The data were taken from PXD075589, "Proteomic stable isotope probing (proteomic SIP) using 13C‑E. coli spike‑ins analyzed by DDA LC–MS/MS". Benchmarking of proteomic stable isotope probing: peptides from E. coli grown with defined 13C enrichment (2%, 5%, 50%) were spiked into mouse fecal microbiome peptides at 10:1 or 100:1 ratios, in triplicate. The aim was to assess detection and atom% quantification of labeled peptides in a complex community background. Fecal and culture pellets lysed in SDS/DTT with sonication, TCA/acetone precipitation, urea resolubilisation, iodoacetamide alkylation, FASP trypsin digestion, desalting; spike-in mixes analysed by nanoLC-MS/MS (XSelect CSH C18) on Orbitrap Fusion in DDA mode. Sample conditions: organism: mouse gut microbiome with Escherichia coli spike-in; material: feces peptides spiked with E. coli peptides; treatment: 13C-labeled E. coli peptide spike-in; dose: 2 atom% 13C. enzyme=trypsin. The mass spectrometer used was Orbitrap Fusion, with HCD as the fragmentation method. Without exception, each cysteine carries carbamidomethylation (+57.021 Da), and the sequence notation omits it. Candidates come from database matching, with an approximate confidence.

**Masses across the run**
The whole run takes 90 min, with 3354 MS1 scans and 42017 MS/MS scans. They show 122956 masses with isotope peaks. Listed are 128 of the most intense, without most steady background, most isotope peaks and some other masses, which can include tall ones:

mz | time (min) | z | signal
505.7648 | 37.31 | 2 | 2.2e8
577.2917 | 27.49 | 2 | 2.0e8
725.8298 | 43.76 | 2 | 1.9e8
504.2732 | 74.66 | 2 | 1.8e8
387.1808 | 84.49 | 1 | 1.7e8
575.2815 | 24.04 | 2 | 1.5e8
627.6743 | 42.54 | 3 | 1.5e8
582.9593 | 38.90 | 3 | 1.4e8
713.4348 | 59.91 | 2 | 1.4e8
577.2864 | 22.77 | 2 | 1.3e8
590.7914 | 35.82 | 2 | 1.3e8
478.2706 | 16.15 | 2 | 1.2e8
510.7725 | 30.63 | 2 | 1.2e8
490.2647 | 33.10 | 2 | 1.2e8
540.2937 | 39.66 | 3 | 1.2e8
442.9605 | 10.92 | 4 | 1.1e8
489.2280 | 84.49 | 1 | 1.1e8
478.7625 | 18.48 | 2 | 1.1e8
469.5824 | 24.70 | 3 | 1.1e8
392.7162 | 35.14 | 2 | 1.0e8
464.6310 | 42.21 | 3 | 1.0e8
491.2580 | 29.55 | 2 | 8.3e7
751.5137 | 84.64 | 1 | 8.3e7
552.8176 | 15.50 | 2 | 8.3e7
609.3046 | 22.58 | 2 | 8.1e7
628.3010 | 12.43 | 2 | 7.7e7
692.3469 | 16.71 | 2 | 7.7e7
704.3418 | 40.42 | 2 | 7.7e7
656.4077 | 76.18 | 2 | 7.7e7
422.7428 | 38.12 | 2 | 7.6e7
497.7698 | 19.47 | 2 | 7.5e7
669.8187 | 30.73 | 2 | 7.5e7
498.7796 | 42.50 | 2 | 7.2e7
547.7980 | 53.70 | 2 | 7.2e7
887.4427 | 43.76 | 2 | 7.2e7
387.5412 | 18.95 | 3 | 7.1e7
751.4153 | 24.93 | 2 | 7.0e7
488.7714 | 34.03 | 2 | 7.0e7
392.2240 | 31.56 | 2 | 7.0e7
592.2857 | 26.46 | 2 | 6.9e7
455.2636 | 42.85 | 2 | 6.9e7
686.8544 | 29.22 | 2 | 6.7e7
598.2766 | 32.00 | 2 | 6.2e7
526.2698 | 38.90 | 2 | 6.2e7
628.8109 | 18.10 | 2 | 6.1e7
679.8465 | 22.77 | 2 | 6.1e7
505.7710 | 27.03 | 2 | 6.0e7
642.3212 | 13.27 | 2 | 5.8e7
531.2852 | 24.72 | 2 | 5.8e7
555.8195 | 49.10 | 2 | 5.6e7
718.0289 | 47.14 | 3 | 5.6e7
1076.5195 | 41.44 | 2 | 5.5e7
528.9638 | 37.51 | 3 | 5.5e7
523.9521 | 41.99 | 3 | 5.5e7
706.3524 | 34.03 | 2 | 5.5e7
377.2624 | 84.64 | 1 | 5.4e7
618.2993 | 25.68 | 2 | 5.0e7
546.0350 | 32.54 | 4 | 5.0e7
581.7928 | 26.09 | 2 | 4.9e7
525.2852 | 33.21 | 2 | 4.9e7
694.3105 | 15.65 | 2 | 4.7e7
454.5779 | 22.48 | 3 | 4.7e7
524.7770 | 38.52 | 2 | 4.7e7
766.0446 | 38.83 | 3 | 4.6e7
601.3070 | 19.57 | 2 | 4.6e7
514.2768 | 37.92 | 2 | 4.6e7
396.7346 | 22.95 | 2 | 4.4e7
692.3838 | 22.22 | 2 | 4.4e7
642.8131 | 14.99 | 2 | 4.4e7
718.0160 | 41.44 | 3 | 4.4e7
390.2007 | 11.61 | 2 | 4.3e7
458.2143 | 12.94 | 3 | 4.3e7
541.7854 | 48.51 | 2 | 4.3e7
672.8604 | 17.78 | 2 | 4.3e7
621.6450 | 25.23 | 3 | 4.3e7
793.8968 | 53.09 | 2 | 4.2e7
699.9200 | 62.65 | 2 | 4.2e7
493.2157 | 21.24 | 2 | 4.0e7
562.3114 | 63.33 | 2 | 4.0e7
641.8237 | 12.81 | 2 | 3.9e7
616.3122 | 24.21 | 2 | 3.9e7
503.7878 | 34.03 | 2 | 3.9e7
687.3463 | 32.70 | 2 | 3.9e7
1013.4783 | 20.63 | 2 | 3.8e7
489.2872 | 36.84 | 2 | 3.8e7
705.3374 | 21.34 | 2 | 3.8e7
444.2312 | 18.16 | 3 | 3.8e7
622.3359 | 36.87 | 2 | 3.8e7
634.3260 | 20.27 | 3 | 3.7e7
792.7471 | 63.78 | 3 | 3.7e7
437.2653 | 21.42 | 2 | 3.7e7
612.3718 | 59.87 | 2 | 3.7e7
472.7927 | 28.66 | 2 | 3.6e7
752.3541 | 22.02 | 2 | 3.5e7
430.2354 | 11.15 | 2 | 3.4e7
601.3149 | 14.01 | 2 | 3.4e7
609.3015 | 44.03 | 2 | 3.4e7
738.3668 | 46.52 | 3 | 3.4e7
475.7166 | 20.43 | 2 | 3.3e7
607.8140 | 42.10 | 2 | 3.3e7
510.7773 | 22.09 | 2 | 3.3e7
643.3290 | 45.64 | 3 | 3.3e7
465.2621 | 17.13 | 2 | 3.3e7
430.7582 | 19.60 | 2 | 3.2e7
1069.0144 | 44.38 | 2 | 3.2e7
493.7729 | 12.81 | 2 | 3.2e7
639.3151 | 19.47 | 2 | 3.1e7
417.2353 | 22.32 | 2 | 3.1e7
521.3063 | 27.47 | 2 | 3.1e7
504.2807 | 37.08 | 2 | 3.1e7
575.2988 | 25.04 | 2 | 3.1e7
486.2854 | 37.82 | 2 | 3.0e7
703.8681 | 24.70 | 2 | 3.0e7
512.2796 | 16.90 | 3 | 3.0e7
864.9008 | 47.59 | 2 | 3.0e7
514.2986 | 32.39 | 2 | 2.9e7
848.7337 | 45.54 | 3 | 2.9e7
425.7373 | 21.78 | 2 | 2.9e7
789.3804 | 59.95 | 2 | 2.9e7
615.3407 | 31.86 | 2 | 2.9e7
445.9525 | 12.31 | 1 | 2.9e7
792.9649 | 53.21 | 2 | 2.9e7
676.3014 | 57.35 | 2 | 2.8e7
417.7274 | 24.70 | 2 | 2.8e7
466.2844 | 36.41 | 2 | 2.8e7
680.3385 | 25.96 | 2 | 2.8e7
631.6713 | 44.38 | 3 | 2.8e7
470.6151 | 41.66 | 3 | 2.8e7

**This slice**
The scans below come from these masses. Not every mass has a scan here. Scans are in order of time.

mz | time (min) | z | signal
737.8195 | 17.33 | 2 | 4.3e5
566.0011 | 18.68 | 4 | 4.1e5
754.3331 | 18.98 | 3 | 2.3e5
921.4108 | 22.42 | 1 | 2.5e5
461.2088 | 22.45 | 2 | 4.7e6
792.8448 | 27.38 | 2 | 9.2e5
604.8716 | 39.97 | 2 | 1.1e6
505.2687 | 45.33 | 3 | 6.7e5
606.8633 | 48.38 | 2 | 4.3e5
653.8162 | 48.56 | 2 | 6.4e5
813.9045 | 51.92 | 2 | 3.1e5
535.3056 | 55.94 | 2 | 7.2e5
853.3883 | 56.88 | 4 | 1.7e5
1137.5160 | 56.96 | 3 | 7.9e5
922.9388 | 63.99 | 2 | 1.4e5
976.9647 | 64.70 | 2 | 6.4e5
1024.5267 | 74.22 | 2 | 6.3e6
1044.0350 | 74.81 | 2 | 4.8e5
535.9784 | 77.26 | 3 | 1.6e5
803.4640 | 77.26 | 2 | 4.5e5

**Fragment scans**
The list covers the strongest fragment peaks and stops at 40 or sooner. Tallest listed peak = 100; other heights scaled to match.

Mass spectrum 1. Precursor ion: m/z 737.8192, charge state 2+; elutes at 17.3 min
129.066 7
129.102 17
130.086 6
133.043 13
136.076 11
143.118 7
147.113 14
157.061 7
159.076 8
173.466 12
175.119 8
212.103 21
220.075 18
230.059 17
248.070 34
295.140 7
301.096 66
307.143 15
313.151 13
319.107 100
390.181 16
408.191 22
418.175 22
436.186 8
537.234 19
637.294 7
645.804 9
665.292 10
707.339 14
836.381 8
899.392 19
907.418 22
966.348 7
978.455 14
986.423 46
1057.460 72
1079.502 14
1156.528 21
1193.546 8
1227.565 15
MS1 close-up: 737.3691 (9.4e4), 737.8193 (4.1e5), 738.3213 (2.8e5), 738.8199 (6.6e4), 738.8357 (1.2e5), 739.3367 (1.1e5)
Sequences that fit: {"CSAVASYAQECTK": "99%"}
Ion assignments:
319.107,b3
1057.460,y9
301.096,b3-H2O
986.423,y8
248.070,b2
408.191,y3
418.175,b4
1156.528,y10
899.392,y7
537.234,y4
220.075,a2
230.059,b2-H2O
129.102,y1-H2O
390.181,y3-H2O
1227.565,y11
147.113,y1
133.043,a1
136.076,Y immonium
665.292,y5
159.076,internal SA
130.086,y1-NH3

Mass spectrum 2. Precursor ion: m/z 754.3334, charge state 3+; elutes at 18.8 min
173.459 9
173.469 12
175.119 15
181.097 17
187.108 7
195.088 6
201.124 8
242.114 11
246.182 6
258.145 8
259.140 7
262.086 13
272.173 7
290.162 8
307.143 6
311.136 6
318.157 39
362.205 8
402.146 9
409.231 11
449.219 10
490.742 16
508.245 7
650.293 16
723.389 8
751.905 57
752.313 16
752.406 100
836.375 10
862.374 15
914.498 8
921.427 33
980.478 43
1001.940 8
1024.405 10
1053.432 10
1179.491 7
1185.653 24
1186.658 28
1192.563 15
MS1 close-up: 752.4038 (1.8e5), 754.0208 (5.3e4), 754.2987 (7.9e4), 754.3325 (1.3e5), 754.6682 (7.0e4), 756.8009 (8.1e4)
Sequences that fit: {"ASTCPDVSHNPDPCSLNPHR": "90%"}
Ion assignments:
980.478,y8
921.427,y16^2+
650.293,internal PDVSHN
490.742,y8^2+
1192.563,y10
175.119,y1
242.114,b3-H2O
409.231,y3
402.146,b4-H2O
362.205,y6^2+
723.389,y6

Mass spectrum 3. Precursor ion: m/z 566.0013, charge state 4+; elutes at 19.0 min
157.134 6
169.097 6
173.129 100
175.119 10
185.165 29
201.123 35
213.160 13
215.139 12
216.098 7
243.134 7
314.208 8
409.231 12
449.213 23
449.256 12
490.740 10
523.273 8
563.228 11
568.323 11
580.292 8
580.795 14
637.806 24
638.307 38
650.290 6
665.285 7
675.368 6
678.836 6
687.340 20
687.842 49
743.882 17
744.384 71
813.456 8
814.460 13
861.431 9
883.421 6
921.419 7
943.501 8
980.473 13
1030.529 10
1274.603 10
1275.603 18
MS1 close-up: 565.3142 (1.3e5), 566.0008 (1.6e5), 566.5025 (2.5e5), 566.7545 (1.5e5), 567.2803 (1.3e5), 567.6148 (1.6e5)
The same neutral mass as scan 2, in a different charge state and at about the same time. The peaks in common include that scan's y1, y3, y8, y8^2+ and y16^2+.
Sequences that fit: {"ASTCPDVSHNPDPCSLNPHR": "90%"}
Ion assignments:
980.473,y8
409.231,y3
490.740,y8^2+
175.119,y1
523.273,y4
921.419,y16^2+
883.421,y7

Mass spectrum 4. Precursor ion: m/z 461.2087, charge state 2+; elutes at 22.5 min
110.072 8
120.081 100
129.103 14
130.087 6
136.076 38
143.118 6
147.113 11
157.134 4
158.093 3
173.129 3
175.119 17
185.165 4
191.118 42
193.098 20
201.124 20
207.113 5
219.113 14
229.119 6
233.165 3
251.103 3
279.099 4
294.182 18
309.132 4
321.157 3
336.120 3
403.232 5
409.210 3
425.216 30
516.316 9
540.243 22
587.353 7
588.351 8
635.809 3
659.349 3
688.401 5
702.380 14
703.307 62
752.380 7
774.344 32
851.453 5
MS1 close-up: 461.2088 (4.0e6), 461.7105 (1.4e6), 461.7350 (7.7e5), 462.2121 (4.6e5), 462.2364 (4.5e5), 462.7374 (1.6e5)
Sequences that fit: {"FAYDSYR": "90%"}
Ion assignments:
120.081,F immonium
703.307,y5
191.118,a2
136.076,Y immonium
774.344,y6
425.216,y3
540.243,y4
175.119,y1
219.113,b2
279.099,internal YD
251.103,internal SY
158.093,y1-NH3
321.157,y2-NH3

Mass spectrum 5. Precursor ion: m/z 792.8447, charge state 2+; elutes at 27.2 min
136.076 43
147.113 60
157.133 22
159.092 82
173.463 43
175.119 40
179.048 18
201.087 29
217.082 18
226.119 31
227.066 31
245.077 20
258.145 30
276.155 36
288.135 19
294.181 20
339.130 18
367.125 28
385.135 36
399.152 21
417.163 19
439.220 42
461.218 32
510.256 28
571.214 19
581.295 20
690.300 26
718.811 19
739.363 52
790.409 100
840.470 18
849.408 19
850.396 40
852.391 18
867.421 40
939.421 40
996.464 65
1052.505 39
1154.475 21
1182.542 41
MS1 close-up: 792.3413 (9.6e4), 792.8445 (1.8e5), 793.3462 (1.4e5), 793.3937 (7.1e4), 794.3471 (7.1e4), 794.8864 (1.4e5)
Sequences that fit: {"EDGTWEQGTAAYEK": "99%"}
Ion assignments:
159.092,W immonium
996.464,y9
147.113,y1
739.363,y7
136.076,Y immonium
439.220,y3
1182.542,y10
850.396,y8-NH3
867.421,y8
385.135,b4-H2O
276.155,y2
227.066,b2-H2O
258.145,y2-H2O
510.256,y4
245.077,b2
581.295,y5
849.408,y8-H2O
571.214,b5-H2O
288.135,internal TW
217.082,a2

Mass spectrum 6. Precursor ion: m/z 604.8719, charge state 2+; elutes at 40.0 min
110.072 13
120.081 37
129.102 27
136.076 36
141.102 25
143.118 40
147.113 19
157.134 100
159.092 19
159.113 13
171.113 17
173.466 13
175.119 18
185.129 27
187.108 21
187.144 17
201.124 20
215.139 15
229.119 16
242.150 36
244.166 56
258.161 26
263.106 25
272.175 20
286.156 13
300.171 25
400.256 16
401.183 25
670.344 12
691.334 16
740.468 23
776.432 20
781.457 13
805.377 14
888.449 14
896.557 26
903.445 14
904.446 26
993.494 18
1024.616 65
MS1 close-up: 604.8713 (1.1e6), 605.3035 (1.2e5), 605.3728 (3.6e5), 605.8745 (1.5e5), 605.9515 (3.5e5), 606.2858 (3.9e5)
Sequences that fit: {"AIGAGVQVIGVPK": "99%"}
Ion assignments:
157.134,a2
1024.616,y11
244.166,y2
242.150,b3
185.129,b2
129.102,y1-H2O
896.557,y9
740.468,y7
147.113,y1
400.256,y4

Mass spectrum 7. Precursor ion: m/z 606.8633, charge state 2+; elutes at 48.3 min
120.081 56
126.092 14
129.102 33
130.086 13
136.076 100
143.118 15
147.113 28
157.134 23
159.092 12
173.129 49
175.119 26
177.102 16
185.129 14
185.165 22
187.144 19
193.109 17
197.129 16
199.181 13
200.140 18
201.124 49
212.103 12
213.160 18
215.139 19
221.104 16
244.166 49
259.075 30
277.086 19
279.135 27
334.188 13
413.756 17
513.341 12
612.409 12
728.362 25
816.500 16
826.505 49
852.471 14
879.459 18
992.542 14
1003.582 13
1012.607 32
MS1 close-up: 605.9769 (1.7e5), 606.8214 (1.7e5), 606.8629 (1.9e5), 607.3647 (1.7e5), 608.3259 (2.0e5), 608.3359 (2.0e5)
Sequences that fit: {"VTGTEIVGLVPK": "90%"}
Ion assignments:
201.124,b2
244.166,y2
173.129,a2
129.102,y1-H2O
1012.607,y10
147.113,y1
130.086,y1-NH3
612.409,y6
513.341,y5

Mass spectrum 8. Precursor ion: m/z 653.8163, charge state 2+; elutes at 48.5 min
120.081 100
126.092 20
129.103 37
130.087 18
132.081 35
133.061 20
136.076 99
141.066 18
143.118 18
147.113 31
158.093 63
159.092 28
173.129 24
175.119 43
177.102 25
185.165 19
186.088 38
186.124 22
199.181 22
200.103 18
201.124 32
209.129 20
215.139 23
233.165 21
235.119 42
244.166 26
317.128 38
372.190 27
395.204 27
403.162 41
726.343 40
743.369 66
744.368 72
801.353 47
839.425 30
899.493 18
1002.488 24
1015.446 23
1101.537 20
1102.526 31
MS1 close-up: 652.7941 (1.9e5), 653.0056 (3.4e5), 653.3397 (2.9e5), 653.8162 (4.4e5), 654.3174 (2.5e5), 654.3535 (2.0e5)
Sequences that fit: {"NAMFVPHYTLN": "35%"}
Ion assignments:
120.081,F immonium
136.076,Y immonium
744.368,y6
158.093,a2
726.343,y6-H2O
186.088,b2
317.128,b3
133.061,y1

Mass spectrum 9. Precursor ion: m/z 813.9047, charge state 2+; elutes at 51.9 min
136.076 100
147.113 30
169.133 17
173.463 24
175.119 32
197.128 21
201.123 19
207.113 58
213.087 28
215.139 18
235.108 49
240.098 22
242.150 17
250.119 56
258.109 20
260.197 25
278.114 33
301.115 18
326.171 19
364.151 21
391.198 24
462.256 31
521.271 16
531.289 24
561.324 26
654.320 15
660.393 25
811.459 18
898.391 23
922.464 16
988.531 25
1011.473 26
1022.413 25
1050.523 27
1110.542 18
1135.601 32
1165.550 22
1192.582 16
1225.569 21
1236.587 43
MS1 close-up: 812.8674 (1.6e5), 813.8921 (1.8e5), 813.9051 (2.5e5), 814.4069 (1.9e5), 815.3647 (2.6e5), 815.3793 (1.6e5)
Sequences that fit: {"YAEQFDNVVVSDIK": "99%"}
Ion assignments:
136.076,Y immonium
207.113,a2
235.108,b2
1135.601,y10
462.256,y4
147.113,y1
561.324,y5
260.197,y2
660.393,y6
988.531,y9
1165.550,b10
240.098,internal EQ-H2O
364.151,b3
258.109,internal EQ

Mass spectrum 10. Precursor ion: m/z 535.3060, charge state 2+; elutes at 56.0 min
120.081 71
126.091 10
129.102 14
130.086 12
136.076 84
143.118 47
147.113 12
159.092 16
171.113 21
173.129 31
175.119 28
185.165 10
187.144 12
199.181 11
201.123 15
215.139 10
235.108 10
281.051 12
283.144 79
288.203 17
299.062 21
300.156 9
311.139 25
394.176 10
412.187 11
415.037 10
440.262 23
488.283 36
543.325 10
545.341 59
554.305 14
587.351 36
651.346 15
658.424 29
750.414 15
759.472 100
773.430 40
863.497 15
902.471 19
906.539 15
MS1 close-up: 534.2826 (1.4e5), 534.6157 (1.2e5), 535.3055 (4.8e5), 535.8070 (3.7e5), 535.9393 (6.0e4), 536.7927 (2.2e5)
Sequences that fit: {"YFTLGTLVR": "99%"}
Ion assignments:
759.472,y7
136.076,Y immonium
283.144,a2
120.081,F immonium
545.341,y5
143.118,internal LG-CO
658.424,y6
175.119,y1
311.139,b2
171.113,internal LG
906.539,y8
187.144,internal TL-CO
412.187,b3
215.139,internal TL
394.176,b3-H2O

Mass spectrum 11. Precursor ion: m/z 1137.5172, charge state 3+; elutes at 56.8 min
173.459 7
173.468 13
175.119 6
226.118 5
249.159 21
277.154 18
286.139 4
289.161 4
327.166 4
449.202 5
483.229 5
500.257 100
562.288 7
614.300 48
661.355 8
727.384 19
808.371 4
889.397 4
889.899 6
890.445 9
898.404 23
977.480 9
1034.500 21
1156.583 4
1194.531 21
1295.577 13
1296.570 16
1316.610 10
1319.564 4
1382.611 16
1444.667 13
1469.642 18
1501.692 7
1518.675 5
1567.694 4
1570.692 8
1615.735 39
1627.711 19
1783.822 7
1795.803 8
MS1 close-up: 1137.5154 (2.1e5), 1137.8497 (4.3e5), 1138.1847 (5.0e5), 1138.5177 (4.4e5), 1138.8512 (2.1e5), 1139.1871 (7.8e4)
Sequences that fit: {"IYVDAVINHMCGAGNPAGTSSTCGSYLNPNNR": "99%"}
Ion assignments:
500.257,y4
614.300,y5
1615.735,b15
898.404,y17^2+
1194.531,y10
249.159,a2
1034.500,y9
1627.711,y15
727.384,y6
277.154,b2
1469.642,y13
1382.611,y12
1296.570,y11 iso1
1295.577,y11
1444.667,b13
1316.610,b11
890.445,y7
977.480,y8
661.355,b6
1795.803,y17
1570.692,y14
562.288,b5
1783.822,b17
1501.692,b14
175.119,y1
889.899,y17-NH3^2+
226.118,internal PAG
483.229,y4-NH3
449.202,internal YVDA
1156.583,b10
327.166,internal PAGT
289.161,y2
808.371,b15^2+
286.139,internal VDA
1567.694,y30^2+
889.397,y17-H2O^2+

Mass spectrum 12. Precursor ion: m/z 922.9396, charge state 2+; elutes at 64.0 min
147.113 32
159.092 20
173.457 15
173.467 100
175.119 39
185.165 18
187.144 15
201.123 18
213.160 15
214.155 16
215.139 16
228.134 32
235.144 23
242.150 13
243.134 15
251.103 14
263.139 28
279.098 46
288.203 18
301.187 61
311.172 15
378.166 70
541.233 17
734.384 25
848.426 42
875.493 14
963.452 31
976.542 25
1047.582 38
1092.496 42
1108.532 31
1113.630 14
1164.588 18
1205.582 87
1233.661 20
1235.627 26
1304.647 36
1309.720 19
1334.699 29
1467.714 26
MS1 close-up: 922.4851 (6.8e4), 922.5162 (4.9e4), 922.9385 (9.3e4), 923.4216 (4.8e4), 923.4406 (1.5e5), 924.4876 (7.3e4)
Sequences that fit: {"YDVYVLEDNPYGEIR": "99%"}
Ion assignments:
1205.582,y10
378.166,b3
279.098,b2
1092.496,y9
848.426,y7
175.119,y1
1304.647,y11
963.452,y8
263.139,internal VY
1467.714,y12
734.384,y6
235.144,internal VY-CO
185.165,internal VL-CO
288.203,y2
541.233,b4
215.139,internal LE-CO
213.160,internal VL
243.134,internal LE
251.103,a2

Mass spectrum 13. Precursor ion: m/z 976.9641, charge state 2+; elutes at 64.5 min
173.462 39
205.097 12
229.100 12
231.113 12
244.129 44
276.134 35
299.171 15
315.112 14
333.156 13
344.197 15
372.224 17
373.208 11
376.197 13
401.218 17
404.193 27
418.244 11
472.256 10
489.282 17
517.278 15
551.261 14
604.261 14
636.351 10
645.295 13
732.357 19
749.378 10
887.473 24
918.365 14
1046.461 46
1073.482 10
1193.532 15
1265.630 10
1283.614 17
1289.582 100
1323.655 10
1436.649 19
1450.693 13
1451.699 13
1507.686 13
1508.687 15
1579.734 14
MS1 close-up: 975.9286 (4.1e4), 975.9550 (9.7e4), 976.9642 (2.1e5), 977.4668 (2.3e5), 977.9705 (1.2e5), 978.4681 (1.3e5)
Sequences that fit: {"GAIGFAFPGCPETFEKPQ": "90%"}
Ion assignments:
1289.582,y11
244.129,y2
276.134,internal GFA
732.357,y6-NH3
1436.649,y12
372.224,y3
489.282,a6
1508.687,y13 iso1
517.278,b6
299.171,b4
315.112,internal PGC
604.261,internal PETFE
1507.686,y13
645.295,y11^2+
749.378,y6

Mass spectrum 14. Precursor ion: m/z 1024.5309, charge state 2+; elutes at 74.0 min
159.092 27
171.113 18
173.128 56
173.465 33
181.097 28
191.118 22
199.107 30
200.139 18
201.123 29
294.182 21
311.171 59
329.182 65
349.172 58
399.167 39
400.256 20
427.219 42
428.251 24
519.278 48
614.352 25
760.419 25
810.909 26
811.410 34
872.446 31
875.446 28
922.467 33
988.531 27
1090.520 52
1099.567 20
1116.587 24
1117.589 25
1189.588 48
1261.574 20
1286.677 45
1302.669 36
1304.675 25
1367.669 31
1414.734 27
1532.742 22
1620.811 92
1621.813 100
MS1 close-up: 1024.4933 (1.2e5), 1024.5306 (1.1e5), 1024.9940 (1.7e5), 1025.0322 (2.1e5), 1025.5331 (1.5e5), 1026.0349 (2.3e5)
Sequences that fit: {"LSQVPGVSFTEQEVADLTK": "60%"}
Ion assignments:
1621.813,y15 iso1
1620.811,y15
329.182,b3
311.171,b3-H2O
173.128,a2
811.410,y15^2+ iso1
1367.669,y12
201.123,b2
810.909,y15^2+
428.251,b4
400.256,a4

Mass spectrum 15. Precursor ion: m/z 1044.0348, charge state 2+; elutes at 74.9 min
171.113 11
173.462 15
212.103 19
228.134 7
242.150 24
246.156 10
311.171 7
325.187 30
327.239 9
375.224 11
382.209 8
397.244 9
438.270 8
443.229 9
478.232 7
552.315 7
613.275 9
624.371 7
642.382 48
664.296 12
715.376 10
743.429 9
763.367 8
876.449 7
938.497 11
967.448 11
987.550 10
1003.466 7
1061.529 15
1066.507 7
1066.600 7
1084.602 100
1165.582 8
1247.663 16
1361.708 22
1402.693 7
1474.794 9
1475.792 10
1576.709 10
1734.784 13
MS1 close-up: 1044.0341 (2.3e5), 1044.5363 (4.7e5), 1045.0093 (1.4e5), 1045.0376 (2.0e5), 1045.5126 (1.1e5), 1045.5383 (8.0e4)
Sequences that fit: {"GCAPNLLNYPPFTPGILDK": "90%"}
Ion assignments:
1084.602,y10
642.382,y6
325.187,internal PNL
1361.708,y12
212.103,internal PN
1247.663,y11
171.113,internal GI
375.224,y3
987.550,y9
715.376,internal PNLLNY
1475.792,y13 iso1
613.275,b6
743.429,y7
1474.794,y13
443.229,internal PPFT
438.270,internal PNLL
552.315,internal PNLLN
228.134,internal NL
624.371,y6-H2O
1003.466,b9
1066.600,y10-H2O

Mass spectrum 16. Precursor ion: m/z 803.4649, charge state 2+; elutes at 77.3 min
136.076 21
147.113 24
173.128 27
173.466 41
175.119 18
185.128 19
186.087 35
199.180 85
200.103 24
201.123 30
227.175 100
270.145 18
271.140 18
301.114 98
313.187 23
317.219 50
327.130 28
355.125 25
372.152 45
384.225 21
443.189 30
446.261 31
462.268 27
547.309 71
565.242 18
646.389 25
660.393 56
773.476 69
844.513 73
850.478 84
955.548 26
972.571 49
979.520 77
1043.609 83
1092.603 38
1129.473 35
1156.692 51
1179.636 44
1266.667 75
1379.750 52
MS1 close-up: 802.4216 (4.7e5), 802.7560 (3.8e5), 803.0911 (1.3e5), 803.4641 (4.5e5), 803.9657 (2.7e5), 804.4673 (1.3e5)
Sequences that fit: {"ILLSSLEGFAISSIR": "99%"}
Ion assignments:
227.175,b2
199.180,a2
850.478,y8
979.520,y9
1266.667,y12
1379.750,y13
1179.636,y11
1092.603,y10
462.268,y4
646.389,y6
175.119,y1

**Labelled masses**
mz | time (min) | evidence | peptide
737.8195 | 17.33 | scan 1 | CSAVASYAQECTK
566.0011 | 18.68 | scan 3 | ASTCPDVSHNPDPCSLNPHR
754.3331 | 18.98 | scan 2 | ASTCPDVSHNPDPCSLNPHR
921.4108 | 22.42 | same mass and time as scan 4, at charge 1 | FAYDSYR
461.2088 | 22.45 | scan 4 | FAYDSYR
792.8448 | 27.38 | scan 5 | EDGTWEQGTAAYEK
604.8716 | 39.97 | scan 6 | AIGAGVQVIGVPK
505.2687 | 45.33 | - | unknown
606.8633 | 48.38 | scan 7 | VTGTEIVGLVPK
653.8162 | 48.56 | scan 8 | NAMFVPHYTLN (only a guess)
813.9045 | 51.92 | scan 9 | YAEQFDNVVVSDIK
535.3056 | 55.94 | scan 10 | YFTLGTLVR
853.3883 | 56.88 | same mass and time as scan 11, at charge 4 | IYVDAVINHMCGAGNPAGTSSTCGSYLNPNNR
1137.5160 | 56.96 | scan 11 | IYVDAVINHMCGAGNPAGTSSTCGSYLNPNNR
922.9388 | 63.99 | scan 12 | YDVYVLEDNPYGEIR
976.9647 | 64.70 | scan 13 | GAIGFAFPGCPETFEKPQ
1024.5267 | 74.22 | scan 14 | LSQVPGVSFTEQEVADLTK (uncertain)
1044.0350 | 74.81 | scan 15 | GCAPNLLNYPPFTPGILDK
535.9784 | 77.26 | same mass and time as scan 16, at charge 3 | ILLSSLEGFAISSIR
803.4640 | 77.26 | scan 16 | ILLSSLEGFAISSIR